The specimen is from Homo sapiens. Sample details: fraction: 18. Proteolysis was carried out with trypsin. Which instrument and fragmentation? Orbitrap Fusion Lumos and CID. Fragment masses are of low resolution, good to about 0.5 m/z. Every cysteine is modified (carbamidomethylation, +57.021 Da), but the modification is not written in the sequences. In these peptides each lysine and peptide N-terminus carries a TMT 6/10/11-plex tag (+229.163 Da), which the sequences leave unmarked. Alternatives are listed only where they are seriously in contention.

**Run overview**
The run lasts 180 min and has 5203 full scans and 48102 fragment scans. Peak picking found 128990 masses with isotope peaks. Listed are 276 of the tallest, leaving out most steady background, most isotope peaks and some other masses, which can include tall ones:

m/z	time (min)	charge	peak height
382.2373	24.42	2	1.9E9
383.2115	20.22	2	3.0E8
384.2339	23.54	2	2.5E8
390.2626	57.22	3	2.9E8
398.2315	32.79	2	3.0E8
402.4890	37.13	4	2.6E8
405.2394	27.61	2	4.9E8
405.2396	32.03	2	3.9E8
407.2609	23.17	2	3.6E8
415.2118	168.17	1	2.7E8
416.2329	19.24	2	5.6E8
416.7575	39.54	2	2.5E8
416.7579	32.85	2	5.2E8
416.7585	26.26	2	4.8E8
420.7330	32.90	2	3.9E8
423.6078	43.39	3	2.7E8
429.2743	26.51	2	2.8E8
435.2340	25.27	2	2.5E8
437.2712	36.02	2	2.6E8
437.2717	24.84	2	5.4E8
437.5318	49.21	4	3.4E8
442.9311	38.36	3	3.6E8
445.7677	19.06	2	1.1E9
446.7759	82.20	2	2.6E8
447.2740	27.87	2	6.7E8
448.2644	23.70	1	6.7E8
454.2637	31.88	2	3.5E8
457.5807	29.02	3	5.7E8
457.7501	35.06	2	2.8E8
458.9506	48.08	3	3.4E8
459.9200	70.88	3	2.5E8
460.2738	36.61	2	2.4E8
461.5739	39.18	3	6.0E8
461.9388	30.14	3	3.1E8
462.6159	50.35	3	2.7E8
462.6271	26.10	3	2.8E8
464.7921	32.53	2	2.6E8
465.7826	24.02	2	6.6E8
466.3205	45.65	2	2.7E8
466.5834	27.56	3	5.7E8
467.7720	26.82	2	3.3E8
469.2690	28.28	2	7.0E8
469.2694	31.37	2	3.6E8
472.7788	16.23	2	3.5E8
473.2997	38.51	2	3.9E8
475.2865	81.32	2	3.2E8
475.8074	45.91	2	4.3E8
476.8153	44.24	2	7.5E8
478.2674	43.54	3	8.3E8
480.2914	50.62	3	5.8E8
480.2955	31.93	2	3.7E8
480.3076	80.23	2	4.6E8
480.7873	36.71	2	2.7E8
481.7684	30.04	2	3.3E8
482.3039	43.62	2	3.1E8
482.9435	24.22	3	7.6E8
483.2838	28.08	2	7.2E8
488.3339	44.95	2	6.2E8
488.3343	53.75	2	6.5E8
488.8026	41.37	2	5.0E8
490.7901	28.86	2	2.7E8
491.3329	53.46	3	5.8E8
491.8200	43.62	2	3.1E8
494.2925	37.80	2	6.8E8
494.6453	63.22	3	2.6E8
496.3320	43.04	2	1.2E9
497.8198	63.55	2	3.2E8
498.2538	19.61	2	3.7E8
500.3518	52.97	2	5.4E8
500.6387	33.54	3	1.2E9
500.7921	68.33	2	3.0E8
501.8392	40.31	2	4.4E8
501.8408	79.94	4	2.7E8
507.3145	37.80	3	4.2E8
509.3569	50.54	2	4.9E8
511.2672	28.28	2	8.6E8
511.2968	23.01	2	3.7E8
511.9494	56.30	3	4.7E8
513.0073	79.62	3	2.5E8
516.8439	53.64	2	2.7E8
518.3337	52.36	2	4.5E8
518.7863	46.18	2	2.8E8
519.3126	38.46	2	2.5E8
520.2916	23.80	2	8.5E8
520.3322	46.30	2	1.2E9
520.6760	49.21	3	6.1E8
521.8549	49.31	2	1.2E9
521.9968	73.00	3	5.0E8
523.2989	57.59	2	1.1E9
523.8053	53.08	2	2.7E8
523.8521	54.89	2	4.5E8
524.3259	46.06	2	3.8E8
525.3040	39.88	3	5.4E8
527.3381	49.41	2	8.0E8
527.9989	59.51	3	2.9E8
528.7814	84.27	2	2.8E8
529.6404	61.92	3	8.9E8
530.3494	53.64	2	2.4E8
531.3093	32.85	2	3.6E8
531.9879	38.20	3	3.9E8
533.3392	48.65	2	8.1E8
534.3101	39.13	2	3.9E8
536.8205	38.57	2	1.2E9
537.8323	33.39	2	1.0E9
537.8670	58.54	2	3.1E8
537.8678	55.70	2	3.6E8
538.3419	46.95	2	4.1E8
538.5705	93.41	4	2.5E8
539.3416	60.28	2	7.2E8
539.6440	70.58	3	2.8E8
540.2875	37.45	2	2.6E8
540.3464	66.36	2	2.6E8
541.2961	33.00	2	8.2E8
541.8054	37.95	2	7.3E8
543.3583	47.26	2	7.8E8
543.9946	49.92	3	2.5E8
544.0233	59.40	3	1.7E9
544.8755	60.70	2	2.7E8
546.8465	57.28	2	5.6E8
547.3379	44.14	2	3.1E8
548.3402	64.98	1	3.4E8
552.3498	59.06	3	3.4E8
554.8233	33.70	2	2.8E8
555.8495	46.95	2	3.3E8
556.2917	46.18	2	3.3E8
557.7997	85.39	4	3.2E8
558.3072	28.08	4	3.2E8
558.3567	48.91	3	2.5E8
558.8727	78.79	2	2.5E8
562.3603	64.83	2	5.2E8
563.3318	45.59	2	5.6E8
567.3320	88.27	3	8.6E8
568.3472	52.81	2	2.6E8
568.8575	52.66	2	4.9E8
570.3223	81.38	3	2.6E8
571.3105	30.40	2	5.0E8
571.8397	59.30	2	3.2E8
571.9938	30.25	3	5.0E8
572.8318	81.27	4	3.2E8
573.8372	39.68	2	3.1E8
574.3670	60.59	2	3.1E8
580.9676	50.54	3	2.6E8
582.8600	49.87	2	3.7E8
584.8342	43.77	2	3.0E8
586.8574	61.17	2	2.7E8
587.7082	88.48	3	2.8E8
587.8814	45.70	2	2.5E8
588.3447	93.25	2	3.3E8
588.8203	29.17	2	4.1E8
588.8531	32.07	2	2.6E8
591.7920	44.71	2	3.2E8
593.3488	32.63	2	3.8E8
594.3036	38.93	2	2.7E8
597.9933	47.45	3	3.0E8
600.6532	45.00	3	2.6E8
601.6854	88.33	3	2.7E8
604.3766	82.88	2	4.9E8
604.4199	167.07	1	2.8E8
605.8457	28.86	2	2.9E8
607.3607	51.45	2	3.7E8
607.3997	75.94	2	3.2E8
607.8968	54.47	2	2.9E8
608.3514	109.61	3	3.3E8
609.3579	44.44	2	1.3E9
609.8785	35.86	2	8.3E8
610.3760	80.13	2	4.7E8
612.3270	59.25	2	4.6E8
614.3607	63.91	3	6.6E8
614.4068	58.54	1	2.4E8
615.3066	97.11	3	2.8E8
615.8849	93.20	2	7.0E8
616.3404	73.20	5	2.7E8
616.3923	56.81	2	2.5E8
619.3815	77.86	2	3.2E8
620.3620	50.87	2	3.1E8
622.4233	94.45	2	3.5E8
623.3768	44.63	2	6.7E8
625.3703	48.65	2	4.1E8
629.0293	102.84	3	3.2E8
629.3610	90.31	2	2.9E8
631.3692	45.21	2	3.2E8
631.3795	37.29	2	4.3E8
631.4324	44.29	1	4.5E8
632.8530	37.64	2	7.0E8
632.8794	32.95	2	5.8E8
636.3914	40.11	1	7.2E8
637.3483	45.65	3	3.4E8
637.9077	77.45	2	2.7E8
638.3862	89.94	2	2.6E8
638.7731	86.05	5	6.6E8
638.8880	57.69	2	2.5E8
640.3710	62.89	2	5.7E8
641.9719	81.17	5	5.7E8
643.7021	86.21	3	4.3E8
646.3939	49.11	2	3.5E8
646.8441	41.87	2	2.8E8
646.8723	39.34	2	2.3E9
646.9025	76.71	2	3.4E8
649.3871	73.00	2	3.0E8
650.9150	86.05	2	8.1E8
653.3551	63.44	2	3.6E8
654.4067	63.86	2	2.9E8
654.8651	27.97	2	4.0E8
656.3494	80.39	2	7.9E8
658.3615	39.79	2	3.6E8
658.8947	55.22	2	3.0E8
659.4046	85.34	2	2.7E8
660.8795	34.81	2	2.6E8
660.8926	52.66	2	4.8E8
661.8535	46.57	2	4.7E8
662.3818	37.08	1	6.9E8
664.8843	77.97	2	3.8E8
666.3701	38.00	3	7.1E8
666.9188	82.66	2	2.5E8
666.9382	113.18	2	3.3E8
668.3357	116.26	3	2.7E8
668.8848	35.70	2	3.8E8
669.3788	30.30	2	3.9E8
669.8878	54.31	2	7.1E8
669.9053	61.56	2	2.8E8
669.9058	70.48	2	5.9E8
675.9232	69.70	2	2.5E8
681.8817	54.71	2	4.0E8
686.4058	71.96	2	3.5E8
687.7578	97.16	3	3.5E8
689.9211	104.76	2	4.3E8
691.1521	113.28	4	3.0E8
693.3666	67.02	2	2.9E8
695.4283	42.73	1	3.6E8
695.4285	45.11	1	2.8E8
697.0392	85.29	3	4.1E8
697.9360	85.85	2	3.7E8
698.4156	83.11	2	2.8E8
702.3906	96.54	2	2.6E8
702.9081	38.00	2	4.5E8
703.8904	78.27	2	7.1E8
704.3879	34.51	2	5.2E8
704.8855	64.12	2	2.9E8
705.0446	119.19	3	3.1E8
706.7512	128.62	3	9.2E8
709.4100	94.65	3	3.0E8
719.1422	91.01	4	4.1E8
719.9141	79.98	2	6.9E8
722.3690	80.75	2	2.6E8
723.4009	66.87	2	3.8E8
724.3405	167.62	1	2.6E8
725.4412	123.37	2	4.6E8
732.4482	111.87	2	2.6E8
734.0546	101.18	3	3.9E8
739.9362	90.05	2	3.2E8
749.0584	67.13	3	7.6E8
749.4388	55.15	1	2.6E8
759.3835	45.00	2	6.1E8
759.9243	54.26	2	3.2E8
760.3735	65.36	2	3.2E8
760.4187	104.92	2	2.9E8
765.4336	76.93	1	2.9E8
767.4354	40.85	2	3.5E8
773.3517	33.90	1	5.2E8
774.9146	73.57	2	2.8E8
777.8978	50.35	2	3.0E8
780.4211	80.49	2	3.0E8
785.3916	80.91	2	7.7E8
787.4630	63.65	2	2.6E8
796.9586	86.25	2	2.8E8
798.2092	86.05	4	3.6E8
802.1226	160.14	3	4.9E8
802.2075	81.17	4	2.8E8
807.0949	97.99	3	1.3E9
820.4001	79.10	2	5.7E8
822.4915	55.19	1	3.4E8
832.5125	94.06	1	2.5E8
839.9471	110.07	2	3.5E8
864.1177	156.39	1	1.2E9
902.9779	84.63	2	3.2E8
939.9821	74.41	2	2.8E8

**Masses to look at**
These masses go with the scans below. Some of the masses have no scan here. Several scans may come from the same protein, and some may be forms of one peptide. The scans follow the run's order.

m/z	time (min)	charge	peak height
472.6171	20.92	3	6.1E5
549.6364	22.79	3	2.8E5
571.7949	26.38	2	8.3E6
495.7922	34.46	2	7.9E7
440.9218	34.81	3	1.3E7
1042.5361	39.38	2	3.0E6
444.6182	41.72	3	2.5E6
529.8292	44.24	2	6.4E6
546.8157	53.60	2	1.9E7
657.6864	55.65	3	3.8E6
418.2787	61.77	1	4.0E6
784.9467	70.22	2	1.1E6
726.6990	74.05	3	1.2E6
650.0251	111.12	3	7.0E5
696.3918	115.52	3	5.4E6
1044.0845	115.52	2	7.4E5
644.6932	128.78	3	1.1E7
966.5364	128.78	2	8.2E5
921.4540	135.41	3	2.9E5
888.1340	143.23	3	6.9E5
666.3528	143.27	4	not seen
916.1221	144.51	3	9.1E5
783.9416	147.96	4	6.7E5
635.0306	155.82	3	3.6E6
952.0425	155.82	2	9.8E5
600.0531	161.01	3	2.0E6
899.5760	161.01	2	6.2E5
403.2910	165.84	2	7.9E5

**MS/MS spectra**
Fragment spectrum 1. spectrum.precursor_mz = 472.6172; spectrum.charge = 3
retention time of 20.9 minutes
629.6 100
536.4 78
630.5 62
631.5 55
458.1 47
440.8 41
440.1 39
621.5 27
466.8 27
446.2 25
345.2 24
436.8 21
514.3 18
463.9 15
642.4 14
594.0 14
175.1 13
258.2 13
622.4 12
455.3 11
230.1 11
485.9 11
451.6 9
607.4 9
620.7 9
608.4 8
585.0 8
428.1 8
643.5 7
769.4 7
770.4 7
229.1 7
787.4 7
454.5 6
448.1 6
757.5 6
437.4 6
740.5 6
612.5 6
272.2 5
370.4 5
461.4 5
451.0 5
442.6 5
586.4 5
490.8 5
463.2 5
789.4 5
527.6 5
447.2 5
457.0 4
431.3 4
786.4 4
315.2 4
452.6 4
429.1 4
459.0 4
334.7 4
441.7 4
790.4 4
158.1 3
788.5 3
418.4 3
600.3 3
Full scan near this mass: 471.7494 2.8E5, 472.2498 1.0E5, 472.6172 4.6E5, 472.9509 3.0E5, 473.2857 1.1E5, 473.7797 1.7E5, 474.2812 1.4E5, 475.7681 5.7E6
Proposed peptide: DTPVQNKR
P(correct): 0.95
Labelled peaks:
175.1 y_1
345.2 b_1
437.4 y_5++
446.2 b_2
447.2 b_2 13C
466.8 precursor-H2O+++
485.9 y_6++
514.3 y_2-H2O
536.4 y_7++
621.5 b_7++
642.4 b_4
643.5 b_4 13C

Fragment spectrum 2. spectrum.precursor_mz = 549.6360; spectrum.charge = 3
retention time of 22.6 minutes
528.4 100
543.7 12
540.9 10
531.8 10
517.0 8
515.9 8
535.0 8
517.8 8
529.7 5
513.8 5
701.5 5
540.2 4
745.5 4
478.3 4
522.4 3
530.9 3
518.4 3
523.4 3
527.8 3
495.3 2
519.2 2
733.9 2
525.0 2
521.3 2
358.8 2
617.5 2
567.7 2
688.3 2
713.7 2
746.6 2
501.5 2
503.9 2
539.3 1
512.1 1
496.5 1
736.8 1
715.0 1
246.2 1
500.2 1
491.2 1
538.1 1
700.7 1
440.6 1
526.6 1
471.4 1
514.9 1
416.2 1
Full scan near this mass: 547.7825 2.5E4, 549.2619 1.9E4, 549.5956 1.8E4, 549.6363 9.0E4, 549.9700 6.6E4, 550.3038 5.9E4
Proposed peptide: KEQGEPM[Oxidation]TPR
P(correct): 0.90
Labelled peaks:
358.8 b_2++
515.9 b_5++
543.7 precursor-H2O+++
617.5 y_5

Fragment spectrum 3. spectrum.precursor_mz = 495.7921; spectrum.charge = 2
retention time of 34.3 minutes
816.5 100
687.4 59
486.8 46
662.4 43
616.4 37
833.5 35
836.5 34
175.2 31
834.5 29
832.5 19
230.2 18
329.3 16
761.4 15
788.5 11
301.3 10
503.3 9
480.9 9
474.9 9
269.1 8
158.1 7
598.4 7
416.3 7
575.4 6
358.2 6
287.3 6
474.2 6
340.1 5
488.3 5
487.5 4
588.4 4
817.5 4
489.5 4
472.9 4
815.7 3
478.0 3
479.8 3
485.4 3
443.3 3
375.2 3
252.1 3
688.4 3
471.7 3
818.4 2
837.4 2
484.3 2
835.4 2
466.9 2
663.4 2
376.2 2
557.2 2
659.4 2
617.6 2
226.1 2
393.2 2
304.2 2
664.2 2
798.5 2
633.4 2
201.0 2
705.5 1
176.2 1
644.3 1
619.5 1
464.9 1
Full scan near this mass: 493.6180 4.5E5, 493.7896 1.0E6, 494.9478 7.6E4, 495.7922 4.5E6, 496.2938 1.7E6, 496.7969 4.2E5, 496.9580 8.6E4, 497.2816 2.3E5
Proposed peptide: VSSLAER
P(correct): 0.99
Labelled peaks:
158.1 y_1-NH3
175.2 y_1
287.3 y_2-NH3
301.3 a_1
304.2 y_2
329.3 b_1
358.2 y_3-NH3
375.2 y_3
416.3 b_2
485.4 b_3-H2O
486.8 precursor-H2O++
488.3 y_4
503.3 b_3
575.4 y_5
588.4 a_4
598.4 b_4-H2O
616.4 b_4
617.6 b_4 13C
662.4 y_6
663.4 y_6 13C
687.4 b_5
688.4 b_5 13C
788.5 a_6
798.5 b_6-H2O
816.5 b_6
817.5 b_6 13C

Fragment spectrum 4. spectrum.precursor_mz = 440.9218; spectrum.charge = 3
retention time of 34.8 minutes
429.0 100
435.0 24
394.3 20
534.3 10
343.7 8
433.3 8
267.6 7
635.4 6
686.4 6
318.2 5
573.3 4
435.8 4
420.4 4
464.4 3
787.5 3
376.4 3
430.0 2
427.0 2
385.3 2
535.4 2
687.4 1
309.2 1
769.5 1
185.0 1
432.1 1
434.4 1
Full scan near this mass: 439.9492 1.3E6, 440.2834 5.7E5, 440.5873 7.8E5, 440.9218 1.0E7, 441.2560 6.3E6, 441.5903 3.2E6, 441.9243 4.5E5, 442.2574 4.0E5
Proposed peptide: DNNITTGK
P(correct): 0.80
Also possible: DNNLTTGK - 0.15
Labelled peaks (best match):
267.6 y_3++
318.2 y_4++
343.7 b_4++
376.4 y_1
394.3 b_5++
433.3 y_2
434.4 y_2 13C
435.0 precursor-H2O+++
464.4 b_7-H2O++
534.3 y_3
535.4 y_3 13C
573.3 b_3
635.4 y_4
686.4 b_4
687.4 b_4 13C
787.5 b_5

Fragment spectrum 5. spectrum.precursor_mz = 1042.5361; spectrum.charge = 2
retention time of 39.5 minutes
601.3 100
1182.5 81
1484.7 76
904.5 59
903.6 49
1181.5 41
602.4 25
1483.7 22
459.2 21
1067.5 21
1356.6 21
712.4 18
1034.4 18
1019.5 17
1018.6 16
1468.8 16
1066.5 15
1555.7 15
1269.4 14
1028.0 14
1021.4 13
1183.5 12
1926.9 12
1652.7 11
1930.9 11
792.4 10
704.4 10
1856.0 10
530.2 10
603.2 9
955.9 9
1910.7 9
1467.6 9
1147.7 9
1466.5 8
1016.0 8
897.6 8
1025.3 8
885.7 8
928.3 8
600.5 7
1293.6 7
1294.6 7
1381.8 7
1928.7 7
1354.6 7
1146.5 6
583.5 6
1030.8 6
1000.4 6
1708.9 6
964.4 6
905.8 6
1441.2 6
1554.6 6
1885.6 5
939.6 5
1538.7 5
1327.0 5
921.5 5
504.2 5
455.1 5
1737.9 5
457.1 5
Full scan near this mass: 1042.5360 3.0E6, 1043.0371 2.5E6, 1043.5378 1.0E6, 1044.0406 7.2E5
Proposed peptide: TQASSSFQDSSQPAGK
P(correct): 0.99
Labelled peaks:
459.2 b_2
504.2 y_3
530.2 b_3
600.5 b_4-NH3
601.3 y_4
602.4 y_4 13C
704.4 b_5
712.4 y_5-NH3
903.6 y_7
921.5 b_7-NH3
1000.4 y_8-H2O
1018.6 y_8
1066.5 b_8
1146.5 y_9
1181.5 b_9
1293.6 y_10
1294.6 y_10 13C
1467.6 y_12
1483.7 b_12
1554.6 y_13
1708.9 b_15

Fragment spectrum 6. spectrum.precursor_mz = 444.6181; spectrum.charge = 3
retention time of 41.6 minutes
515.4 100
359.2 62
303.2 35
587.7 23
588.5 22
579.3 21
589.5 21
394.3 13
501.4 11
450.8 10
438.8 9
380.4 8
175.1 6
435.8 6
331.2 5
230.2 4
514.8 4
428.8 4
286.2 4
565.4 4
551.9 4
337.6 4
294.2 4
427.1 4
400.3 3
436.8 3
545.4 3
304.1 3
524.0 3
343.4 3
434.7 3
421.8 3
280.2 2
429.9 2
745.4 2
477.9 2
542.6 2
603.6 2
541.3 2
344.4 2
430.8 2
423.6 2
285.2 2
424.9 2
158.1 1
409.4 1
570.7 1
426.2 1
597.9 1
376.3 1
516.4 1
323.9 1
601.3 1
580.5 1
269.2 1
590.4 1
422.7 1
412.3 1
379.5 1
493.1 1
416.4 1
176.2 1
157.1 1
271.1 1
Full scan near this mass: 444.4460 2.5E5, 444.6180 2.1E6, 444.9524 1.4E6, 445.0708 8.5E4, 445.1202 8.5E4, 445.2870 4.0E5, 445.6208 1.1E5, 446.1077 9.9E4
Proposed peptide: KSILEQR
P(correct): 0.95
Labelled peaks:
175.1 y_1
286.2 y_2-NH3
294.2 b_1++
303.2 y_2
394.3 b_3++
438.8 precursor-H2O+++
450.8 b_4++
515.4 b_5++
545.4 y_4
579.3 b_6++
587.7 b_1
745.4 y_6

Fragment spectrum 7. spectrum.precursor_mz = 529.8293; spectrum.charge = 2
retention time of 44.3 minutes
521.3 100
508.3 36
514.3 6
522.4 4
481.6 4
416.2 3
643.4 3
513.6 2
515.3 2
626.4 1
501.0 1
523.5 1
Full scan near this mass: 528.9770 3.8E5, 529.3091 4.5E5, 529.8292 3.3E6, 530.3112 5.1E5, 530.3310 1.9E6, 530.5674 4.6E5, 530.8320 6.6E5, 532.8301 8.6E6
Proposed peptide: QSVVQIR
P(correct): 0.45
Labelled peaks:
416.2 y_3
521.3 precursor-H2O++
643.4 b_4

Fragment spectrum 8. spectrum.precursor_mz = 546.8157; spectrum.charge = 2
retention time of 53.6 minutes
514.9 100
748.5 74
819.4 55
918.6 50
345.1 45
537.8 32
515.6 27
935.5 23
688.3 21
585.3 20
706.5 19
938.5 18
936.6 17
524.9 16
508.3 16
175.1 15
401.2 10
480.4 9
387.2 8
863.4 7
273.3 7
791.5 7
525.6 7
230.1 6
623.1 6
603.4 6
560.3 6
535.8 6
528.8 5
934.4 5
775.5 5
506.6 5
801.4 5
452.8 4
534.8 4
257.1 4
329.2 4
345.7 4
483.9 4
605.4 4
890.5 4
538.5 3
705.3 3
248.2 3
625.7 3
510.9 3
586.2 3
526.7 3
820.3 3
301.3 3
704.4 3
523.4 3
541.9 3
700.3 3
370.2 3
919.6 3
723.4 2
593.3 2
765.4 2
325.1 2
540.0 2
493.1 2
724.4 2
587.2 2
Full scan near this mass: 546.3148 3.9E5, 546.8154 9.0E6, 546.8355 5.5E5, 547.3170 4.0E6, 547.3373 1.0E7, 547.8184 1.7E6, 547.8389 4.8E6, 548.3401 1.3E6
Proposed peptide: DYPTLVR
P(correct): 0.99
Labelled peaks:
175.1 y_1
257.1 y_2-NH3
345.1 b_1
370.2 y_3-NH3
387.2 y_3
480.4 a_2
508.3 b_2
537.8 precursor-H2O++
585.3 y_5
586.2 y_5 13C
605.4 b_3
688.3 b_4-H2O
706.5 b_4
748.5 y_6
801.4 b_5-H2O
819.4 b_5
820.3 b_5 13C
918.6 b_6
919.6 b_6 13C

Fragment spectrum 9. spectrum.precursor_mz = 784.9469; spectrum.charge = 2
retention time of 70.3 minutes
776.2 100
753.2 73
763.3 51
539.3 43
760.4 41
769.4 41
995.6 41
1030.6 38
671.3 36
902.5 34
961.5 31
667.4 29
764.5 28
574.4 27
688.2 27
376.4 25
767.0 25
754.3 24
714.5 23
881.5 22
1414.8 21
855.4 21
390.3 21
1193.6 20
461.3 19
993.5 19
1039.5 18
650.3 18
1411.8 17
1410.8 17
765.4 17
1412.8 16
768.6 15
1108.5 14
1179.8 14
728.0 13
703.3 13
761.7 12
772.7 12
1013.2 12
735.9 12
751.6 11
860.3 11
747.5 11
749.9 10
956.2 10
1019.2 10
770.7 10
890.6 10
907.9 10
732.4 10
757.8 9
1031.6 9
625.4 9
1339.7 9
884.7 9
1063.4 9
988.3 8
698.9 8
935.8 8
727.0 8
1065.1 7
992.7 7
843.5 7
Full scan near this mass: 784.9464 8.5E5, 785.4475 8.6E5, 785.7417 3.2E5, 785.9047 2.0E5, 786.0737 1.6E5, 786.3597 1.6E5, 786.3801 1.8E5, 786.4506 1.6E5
Proposed peptide: CALNTLQYK
P(correct): 0.99
Labelled peaks:
376.4 y_1
390.3 b_1
461.3 b_2
539.3 y_2
574.4 b_3
667.4 y_3
688.2 b_4
776.2 precursor-H2O++
881.5 y_5
902.5 b_6
995.6 y_6
1030.6 b_7
1031.6 b_7 13C
1108.5 y_7
1179.8 y_8
1193.6 b_8

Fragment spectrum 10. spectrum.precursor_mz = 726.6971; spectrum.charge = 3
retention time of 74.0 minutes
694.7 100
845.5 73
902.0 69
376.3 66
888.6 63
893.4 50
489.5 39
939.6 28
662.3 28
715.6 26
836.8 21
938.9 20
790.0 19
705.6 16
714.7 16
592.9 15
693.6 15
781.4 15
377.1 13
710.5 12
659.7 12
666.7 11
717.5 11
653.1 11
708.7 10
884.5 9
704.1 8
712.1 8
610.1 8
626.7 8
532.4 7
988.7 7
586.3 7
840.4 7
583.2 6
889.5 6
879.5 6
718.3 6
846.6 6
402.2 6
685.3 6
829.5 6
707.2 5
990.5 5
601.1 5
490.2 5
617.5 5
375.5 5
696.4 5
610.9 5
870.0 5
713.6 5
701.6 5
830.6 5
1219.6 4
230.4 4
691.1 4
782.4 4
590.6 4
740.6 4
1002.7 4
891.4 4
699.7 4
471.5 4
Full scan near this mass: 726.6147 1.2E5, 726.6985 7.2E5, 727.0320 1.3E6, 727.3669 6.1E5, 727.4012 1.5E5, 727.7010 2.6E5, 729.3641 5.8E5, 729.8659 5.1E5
Proposed peptide: no peptide assigned

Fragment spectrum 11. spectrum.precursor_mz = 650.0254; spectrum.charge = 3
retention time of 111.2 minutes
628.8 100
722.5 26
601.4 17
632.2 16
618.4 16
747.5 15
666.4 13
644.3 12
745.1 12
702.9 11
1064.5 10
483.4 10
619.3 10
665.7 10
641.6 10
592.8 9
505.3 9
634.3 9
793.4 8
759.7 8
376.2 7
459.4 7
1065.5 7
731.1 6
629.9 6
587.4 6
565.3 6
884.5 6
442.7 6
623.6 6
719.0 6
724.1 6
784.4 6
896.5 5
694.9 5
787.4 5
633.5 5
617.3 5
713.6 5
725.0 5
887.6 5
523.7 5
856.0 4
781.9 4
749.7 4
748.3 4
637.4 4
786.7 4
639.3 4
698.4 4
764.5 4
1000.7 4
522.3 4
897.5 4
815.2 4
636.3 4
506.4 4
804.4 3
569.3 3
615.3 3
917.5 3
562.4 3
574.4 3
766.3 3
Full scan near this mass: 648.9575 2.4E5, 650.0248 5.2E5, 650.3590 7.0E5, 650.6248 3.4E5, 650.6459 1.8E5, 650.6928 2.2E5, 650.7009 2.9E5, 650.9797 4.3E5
Proposed peptide: DM[Oxidation]VVNLFHELEK
P(correct): 0.99
Labelled peaks:
376.2 y_1
505.3 y_2
506.4 y_2 13C
592.8 b_8-NH3++ or b_8-H2O++
601.4 b_8++ or y_3-NH3
618.4 y_3
644.3 precursor-H2O+++
665.7 b_9++
722.5 b_10++
747.5 y_4
748.3 y_4 13C
804.4 b_5
884.5 y_5
917.5 b_6
1064.5 b_7
1065.5 b_7 13C

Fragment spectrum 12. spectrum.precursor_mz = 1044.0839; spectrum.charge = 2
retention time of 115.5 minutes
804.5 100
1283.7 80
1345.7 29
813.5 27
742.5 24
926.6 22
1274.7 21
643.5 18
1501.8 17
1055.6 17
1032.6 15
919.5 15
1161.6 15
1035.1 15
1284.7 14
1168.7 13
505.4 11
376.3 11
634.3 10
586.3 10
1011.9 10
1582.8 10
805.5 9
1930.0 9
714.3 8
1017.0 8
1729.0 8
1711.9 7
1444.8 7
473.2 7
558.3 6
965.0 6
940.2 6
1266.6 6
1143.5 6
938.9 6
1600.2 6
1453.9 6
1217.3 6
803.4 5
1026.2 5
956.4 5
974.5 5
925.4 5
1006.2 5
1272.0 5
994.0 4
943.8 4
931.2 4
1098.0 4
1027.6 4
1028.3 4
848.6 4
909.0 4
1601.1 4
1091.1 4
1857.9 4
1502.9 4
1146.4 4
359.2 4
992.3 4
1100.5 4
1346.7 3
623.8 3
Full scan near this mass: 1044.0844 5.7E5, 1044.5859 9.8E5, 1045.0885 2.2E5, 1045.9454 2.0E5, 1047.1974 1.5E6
Proposed peptide: ENLGVALEIDGLEEK
P(correct): 0.99
Labelled peaks:
376.3 y_1
473.2 b_2
505.4 y_2
558.3 a_3
586.3 b_3
634.3 y_3
643.5 b_4
742.5 b_5
804.5 y_5
805.5 y_5 13C
813.5 b_6
919.5 y_6
926.6 b_7
1027.6 a_8
1032.6 y_7
1035.1 precursor-H2O++
1055.6 b_8
1143.5 y_8-H2O
1161.6 y_8
1168.7 b_9
1266.6 b_10-NH3
1274.7 y_9
1283.7 b_10
1284.7 b_10 13C
1345.7 y_10
1346.7 y_10 13C
1444.8 y_11
1453.9 b_12
1501.8 y_12
1502.9 y_12 13C
1582.8 b_13
1729.0 y_14

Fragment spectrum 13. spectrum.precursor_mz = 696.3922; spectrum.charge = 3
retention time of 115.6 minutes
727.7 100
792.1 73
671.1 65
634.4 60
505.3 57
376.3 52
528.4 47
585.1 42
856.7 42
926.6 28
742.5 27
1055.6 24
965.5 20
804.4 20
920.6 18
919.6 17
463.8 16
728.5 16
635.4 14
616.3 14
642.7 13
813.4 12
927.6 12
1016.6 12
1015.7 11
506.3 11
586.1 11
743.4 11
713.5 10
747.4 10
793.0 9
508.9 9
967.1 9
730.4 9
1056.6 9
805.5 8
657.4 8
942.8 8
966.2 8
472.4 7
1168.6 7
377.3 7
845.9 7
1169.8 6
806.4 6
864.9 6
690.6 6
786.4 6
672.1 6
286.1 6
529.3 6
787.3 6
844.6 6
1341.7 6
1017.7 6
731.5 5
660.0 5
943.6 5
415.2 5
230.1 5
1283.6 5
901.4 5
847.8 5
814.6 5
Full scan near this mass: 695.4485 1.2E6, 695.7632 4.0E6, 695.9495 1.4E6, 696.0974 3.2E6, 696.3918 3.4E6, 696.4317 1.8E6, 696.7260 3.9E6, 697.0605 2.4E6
Same neutral mass as scan 12, at another charge and at about the same time. Shared peaks include that scan's b_8, b_9, b_10, y_1, y_2, y_3, y_5 and y_6.
Proposed peptide: ENLGVALEIDGLEEK
P(correct): 0.99
Labelled peaks:
376.3 y_1
377.3 y_1 13C
463.8 b_7++
505.3 y_2
506.3 y_2 13C
528.4 b_8++
585.1 b_9++
616.3 y_3-H2O
634.4 y_3
635.4 y_3 13C
642.7 b_10++
671.1 b_11++
727.7 b_12++
730.4 y_4-NH3
731.5 y_4-NH3 13C
742.5 b_5
743.4 b_5 13C
747.4 y_4
786.4 y_5-H2O
792.1 b_13++
804.4 y_5
805.5 y_5 13C
813.4 b_6
814.6 b_6 13C
856.7 b_14++
864.9 y_14++
901.4 y_6-H2O
919.6 y_6
926.6 b_7
927.6 b_7 13C
1055.6 b_8
1056.6 b_8 13C
1168.6 b_9
1169.8 b_9 13C
1283.6 b_10

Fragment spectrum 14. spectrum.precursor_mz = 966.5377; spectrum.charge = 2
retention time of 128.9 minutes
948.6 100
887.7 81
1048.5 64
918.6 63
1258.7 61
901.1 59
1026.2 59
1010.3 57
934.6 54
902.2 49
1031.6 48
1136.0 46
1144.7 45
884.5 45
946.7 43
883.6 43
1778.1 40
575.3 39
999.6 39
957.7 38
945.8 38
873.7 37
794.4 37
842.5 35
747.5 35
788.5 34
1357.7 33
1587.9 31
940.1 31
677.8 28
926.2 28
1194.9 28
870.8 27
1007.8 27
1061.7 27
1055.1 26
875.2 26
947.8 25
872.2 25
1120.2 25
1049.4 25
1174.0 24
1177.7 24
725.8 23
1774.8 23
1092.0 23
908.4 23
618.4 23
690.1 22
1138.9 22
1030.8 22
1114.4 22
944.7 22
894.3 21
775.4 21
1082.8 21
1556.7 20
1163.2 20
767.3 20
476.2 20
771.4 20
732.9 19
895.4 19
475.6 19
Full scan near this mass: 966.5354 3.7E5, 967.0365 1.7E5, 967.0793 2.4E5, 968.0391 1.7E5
Compared with scan 11, this peptide measures about 15.99 Da lighter. The peaks in common include that scan's y_3, y_4 and y_5. Moved by the same mass: that scan's b_5 to 788.5, b_7 to 1048.5.
Proposed peptide: DMVVNLFHELEK
P(correct): 0.99
Labelled peaks:
476.2 b_2
575.3 b_3
618.4 y_3
747.5 y_4
771.4 b_5-NH3
788.5 b_5
794.4 y_11++
884.5 y_5
957.7 precursor-H2O++
1031.6 y_6
1048.5 b_7
1049.4 b_7 13C
1144.7 y_7
1258.7 y_8
1357.7 y_9
1556.7 b_11
1587.9 y_11

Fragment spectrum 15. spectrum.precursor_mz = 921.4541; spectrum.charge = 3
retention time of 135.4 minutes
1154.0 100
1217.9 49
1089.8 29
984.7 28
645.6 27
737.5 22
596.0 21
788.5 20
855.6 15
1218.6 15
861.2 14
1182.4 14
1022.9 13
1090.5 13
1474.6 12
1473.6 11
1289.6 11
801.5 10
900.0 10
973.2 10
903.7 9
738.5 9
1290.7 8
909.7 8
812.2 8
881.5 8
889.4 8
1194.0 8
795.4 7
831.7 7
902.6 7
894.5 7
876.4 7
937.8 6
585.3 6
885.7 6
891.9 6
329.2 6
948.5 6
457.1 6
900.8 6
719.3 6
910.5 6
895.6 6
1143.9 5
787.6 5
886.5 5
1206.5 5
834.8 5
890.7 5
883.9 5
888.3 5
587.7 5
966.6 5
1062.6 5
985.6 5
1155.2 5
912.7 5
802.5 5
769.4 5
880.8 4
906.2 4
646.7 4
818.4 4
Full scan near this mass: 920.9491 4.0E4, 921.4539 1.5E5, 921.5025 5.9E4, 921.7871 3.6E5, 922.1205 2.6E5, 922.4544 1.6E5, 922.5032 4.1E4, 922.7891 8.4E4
Proposed peptide: LTEDLFNQVPGIHCNPLQGAM[Oxidation]Y
P(correct): 0.99
Labelled peaks:
329.2 y_2
457.1 y_4
585.3 y_5
596.0 b_8++
645.6 b_9++
737.5 y_13++
795.4 y_7
801.5 b_5
802.5 b_5 13C
909.7 y_8
910.5 y_8 13C
948.5 b_6
984.7 b_15++
1062.6 b_7
1089.8 b_17++
1154.0 b_18++
1182.4 b_19++
1206.5 y_10
1217.9 b_20++
1289.6 b_9
1290.7 b_9 13C
1473.6 y_13
1474.6 y_13 13C

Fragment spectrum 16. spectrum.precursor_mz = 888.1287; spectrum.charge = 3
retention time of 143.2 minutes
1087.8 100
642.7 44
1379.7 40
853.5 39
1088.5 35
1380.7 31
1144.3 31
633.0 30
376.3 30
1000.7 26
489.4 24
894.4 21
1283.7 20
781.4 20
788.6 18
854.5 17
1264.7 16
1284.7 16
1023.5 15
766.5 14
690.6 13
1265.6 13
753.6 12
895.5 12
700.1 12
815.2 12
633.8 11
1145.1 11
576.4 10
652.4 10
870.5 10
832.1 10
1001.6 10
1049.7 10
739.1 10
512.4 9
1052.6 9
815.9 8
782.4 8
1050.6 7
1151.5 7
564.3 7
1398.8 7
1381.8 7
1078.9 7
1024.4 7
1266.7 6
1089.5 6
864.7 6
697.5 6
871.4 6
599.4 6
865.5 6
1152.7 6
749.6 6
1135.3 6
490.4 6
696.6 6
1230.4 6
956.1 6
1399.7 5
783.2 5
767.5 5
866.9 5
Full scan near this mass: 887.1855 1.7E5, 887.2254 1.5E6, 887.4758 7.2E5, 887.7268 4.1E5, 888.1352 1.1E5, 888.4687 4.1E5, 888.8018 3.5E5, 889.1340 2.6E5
Proposed peptide: M[Oxidation]GM[Oxidation]SIIEQLDPVSFSNYLK
P(correct): 0.90
Labelled peaks:
376.3 y_1
489.4 y_2
490.4 y_2 13C
512.4 b_7++
576.4 b_8++
633.0 b_9++
642.7 y_9++
652.4 y_3
690.6 b_10++
700.1 y_10++
739.1 b_11++
766.5 y_4
767.5 y_4 13C
781.4 b_5
782.4 b_5 13C
788.6 b_12++
832.1 b_13++
853.5 y_5
854.5 y_5 13C
894.4 b_6
895.5 b_6 13C
1000.7 y_6
1001.6 y_6 13C
1023.5 b_7
1024.4 b_7 13C
1087.8 b_17++ or y_7
1144.3 b_18++
1151.5 b_8
1152.7 b_8 13C
1264.7 b_9
1265.6 b_9 13C
1283.7 y_9
1284.7 y_9 13C
1379.7 b_10
1380.7 b_10 13C
1398.8 y_10
1399.7 y_10 13C

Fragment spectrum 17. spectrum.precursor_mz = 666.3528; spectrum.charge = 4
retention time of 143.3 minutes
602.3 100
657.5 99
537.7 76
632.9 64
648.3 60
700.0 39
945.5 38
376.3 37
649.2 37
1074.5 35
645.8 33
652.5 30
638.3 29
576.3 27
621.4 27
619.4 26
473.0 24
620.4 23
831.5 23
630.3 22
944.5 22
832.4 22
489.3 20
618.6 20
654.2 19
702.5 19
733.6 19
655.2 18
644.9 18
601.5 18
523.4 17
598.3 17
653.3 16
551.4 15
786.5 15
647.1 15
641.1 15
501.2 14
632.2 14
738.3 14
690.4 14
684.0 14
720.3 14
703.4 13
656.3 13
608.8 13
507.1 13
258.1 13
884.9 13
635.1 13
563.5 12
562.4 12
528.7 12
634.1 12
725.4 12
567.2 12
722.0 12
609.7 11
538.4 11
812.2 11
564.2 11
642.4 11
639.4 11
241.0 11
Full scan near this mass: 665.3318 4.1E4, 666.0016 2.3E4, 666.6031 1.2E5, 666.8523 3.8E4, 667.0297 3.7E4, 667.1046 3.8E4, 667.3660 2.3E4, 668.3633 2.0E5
The same neutral mass as scan 16, at another charge and at about the same time. Shared peaks include scan 16's b_9++, b_10++, y_1, y_2, y_3, y_9++ and y_10++.
Proposed peptide: M[Oxidation]GM[Oxidation]SIIEQLDPVSFSNYLK
P(correct): 0.90
Labelled peaks:
376.3 y_1
489.3 y_2
632.9 b_9++
642.4 y_9++
652.5 y_3
653.3 y_3 13C
690.4 b_10++
700.0 y_10++
884.9 y_13++

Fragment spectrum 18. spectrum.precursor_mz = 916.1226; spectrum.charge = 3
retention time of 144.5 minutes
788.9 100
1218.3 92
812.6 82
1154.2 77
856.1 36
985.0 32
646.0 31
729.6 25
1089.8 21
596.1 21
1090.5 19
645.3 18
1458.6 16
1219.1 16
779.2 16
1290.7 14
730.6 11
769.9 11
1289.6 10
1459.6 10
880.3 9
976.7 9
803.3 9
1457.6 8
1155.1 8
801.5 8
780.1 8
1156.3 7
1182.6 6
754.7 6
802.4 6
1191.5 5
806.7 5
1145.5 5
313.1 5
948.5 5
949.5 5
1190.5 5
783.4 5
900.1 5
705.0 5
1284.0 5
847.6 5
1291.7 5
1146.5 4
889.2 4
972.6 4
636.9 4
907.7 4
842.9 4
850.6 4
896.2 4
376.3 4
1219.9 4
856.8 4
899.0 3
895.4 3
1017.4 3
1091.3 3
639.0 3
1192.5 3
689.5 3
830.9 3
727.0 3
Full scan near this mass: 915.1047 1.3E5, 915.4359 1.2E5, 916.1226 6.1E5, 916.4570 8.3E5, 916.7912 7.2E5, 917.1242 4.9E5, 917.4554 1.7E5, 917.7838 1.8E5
Compared with scan 15, the neutral mass is about 15.99 Da lighter. Recurring here: scan 15's b_5, b_6, b_9, b_9++ and b_17++. Shifted by that mass, divided by the ion's charge: scan 15's y_2 to 313.1, y_13 to 1457.6, y_13++ to 729.6.
Proposed peptide: LTEDLFNQVPGIHCNPLQGAMY
P(correct): 0.90
Labelled peaks:
313.1 y_2
596.1 y_10++ or b_8++
645.3 b_9++
729.6 y_13++
769.9 b_12-H2O++ or y_14-H2O++
783.4 b_5-H2O
801.5 b_5
842.9 y_15++
847.6 b_13++
900.1 y_16++
948.5 b_6
1089.8 b_17++
1289.6 b_9
1457.6 y_13

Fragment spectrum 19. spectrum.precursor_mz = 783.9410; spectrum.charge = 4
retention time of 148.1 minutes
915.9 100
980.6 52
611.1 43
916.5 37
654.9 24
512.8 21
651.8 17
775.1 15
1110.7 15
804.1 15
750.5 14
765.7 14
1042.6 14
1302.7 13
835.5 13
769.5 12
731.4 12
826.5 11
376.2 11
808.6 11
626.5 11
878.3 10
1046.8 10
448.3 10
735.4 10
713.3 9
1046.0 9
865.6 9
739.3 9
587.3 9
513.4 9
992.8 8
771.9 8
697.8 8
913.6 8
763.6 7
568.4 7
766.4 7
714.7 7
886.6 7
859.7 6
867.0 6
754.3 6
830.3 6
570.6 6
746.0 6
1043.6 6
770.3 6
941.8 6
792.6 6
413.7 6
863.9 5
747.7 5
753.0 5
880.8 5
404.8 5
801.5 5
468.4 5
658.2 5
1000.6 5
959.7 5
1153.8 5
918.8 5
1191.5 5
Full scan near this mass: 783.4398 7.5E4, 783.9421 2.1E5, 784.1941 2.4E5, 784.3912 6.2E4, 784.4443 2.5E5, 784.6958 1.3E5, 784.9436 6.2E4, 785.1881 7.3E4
Proposed peptide: IAVLSLSEMEPQDLELELCKK
P(correct): 0.99
Labelled peaks:
376.2 y_1
513.4 b_3
568.4 y_5++
587.3 b_9++
611.1 y_11+++
626.5 b_4
651.8 b_10++
713.3 b_5
746.0 y_8++
826.5 b_6
913.6 b_7
915.9 y_11++
980.6 y_12++
1042.6 b_8
1043.6 b_8 13C
1046.0 y_13++
1110.7 y_14++
1302.7 b_10

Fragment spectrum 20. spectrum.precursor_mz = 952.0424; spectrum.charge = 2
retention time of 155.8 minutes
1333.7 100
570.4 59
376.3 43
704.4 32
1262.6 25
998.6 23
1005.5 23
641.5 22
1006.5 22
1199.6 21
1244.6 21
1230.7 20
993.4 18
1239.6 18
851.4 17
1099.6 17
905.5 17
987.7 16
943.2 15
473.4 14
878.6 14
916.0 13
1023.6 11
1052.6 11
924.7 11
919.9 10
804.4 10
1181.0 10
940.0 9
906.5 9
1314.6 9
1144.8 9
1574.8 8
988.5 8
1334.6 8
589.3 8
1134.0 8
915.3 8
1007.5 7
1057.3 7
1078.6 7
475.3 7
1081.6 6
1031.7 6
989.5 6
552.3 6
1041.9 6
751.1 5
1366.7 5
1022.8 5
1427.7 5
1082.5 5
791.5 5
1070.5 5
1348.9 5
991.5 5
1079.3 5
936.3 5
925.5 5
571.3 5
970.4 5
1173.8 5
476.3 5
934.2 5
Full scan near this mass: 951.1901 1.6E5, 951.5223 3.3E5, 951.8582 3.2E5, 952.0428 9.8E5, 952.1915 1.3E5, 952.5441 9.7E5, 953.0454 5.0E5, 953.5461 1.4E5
Proposed peptide: VFLDFFTYAPPK
P(correct): 0.99
Labelled peaks:
376.3 y_1
473.4 y_2
476.3 b_2
552.3 y_3-H2O
570.4 y_3
589.3 b_3
641.5 y_4
704.4 b_4
804.4 y_5
851.4 b_5
905.5 y_6
906.5 y_6 13C
943.2 precursor-H2O++
998.6 b_6
1052.6 y_7
1081.6 b_7-H2O
1099.6 b_7
1199.6 y_8
1244.6 b_8-H2O
1262.6 b_8
1314.6 y_9
1333.7 b_9
1334.6 b_9 13C
1427.7 y_10
1574.8 y_11

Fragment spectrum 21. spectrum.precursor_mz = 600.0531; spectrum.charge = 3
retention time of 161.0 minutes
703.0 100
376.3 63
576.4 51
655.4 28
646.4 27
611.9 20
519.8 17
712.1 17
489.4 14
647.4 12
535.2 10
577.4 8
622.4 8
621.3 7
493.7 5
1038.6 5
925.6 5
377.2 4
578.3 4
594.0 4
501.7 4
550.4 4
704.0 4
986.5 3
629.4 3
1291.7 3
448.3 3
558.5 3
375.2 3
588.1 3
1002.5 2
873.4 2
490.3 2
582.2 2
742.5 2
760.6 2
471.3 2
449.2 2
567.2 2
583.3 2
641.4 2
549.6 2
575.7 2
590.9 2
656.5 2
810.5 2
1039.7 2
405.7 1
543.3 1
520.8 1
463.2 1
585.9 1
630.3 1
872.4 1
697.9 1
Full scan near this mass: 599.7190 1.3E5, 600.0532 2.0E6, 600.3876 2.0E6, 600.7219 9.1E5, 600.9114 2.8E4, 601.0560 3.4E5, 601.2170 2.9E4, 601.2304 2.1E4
Proposed peptide: PSLLGLDLLASLK
P(correct): 0.99
Labelled peaks:
376.3 y_1
377.2 y_1 13C
489.4 y_2
490.3 y_2 13C
519.8 b_8++
576.4 y_3
577.4 y_3 13C
594.0 precursor-H2O+++
611.9 b_10++
622.4 b_4-H2O
629.4 y_4-H2O
630.3 y_4-H2O 13C
646.4 b_11-H2O++
647.4 y_4
655.4 b_11++
703.0 b_12-H2O++
712.1 b_12++
810.5 b_6
873.4 y_6
925.6 b_7
1038.6 b_8
1039.7 b_8 13C
1291.7 b_11-H2O

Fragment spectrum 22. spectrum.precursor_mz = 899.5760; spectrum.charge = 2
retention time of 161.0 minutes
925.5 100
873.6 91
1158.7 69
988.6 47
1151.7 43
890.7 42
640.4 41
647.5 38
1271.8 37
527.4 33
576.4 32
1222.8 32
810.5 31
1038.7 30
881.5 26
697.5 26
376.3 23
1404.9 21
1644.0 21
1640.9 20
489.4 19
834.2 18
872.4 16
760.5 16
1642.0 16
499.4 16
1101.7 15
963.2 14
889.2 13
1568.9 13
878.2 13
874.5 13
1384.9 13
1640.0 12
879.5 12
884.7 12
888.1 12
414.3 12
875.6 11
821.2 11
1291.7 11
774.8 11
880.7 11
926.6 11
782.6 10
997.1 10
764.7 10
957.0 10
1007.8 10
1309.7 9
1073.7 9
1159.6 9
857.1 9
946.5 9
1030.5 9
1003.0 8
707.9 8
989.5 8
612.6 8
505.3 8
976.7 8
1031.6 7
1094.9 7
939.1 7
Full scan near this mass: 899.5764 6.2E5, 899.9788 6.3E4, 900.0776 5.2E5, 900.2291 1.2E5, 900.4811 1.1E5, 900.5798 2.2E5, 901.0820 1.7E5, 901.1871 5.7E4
Same neutral mass as scan 21, in a different charge state and at about the same time. Shared peaks include that scan's b_6, b_7, b_8, y_1, y_2, y_3, y_4 and y_6.
Proposed peptide: PSLLGLDLLASLK
P(correct): 0.99
Labelled peaks:
376.3 y_1
414.3 b_2
489.4 y_2
499.4 a_3
527.4 b_3
576.4 y_3
640.4 b_4
647.5 y_4
697.5 b_5
760.5 y_5
810.5 b_6
873.6 y_6
874.5 y_6 13C
890.7 precursor-H2O++
925.5 b_7
926.6 b_7 13C
988.6 y_7
989.5 y_7 13C
1038.7 b_8
1101.7 y_8
1151.7 b_9
1158.7 y_9
1159.6 y_9 13C
1222.8 b_10
1271.8 y_10
1291.7 b_11-H2O
1309.7 b_11
1384.9 y_11
1404.9 b_12-H2O

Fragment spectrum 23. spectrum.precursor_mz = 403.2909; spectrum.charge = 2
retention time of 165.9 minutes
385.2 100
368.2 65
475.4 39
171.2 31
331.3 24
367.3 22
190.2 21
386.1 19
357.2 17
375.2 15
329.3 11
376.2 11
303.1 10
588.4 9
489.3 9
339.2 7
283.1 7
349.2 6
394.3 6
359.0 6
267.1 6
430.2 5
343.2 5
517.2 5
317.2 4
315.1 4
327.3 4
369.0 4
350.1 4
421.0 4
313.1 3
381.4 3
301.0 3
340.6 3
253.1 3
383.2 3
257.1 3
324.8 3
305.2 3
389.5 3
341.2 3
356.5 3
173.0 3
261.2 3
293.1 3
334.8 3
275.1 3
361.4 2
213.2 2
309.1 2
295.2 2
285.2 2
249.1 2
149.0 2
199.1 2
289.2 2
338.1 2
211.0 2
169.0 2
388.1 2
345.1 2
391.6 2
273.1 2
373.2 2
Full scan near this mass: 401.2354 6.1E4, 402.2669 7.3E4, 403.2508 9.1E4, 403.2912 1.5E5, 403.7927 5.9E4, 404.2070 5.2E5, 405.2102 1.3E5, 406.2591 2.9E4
Proposed peptide: not identified

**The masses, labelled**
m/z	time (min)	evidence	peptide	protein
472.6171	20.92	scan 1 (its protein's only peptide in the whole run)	DTPVQNKR	CDC25B (rests on one peptide)
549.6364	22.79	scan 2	KEQGEPM[Oxidation]TPR	DHX38
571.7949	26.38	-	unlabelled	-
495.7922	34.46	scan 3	VSSLAER	ANAPC1 (or a close relative)
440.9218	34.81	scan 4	DNNITTGK (I or L uncertain)	CTPS1 (or a close relative)
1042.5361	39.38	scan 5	TQASSSFQDSSQPAGK	NOP2
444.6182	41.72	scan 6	KSILEQR	DHX38
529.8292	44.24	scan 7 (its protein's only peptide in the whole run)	QSVVQIR (only a guess)	BOD1, if the peptide is right (rests on one peptide)
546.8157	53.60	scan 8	DYPTLVR	ANAPC1
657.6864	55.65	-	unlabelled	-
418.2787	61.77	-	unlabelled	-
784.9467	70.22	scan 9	CALNTLQYK	APPL1
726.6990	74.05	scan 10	unlabelled	-
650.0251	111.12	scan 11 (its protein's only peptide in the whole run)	DM[Oxidation]VVNLFHELEK	TFIP11 (rests on one peptide)
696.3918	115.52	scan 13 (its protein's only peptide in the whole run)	ENLGVALEIDGLEEK	CCDC167 (rests on one peptide)
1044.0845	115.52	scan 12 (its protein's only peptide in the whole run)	ENLGVALEIDGLEEK	CCDC167 (rests on one peptide)
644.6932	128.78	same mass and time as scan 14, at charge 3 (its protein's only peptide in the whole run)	DMVVNLFHELEK	TFIP11 (rests on one peptide)
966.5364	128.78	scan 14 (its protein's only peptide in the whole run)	DMVVNLFHELEK	TFIP11 (rests on one peptide)
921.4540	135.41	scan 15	LTEDLFNQVPGIHCNPLQGAM[Oxidation]Y	GPT2
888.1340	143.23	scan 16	M[Oxidation]GM[Oxidation]SIIEQLDPVSFSNYLK	MEMO1
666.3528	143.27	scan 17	M[Oxidation]GM[Oxidation]SIIEQLDPVSFSNYLK	MEMO1
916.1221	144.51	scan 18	LTEDLFNQVPGIHCNPLQGAMY	GPT2
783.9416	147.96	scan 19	IAVLSLSEMEPQDLELELCKK	INPP5F
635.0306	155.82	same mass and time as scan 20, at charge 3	VFLDFFTYAPPK	PUM3
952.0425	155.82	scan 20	VFLDFFTYAPPK	PUM3
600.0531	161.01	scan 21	PSLLGLDLLASLK	DHX38
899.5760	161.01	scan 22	PSLLGLDLLASLK	DHX38
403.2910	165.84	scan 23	unlabelled	-

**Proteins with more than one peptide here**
- Scans 2, 6, 21 and 22: 3 peptides of Pre-mRNA-splicing factor ATP-dependent RNA helicase PRP16 (DHX38, Q92620). These scans cover residues 46-58, 523-529 and 1210-1219 of its 1227 residues.
- Scans 3 and 8: 2 peptides of Anaphase-promoting complex subunit 1 (ANAPC1, Q9H1A4). These scans cover residues 809-815 and 923-929 of its 1944 residues. 1 of the peptides could also come from a close relative.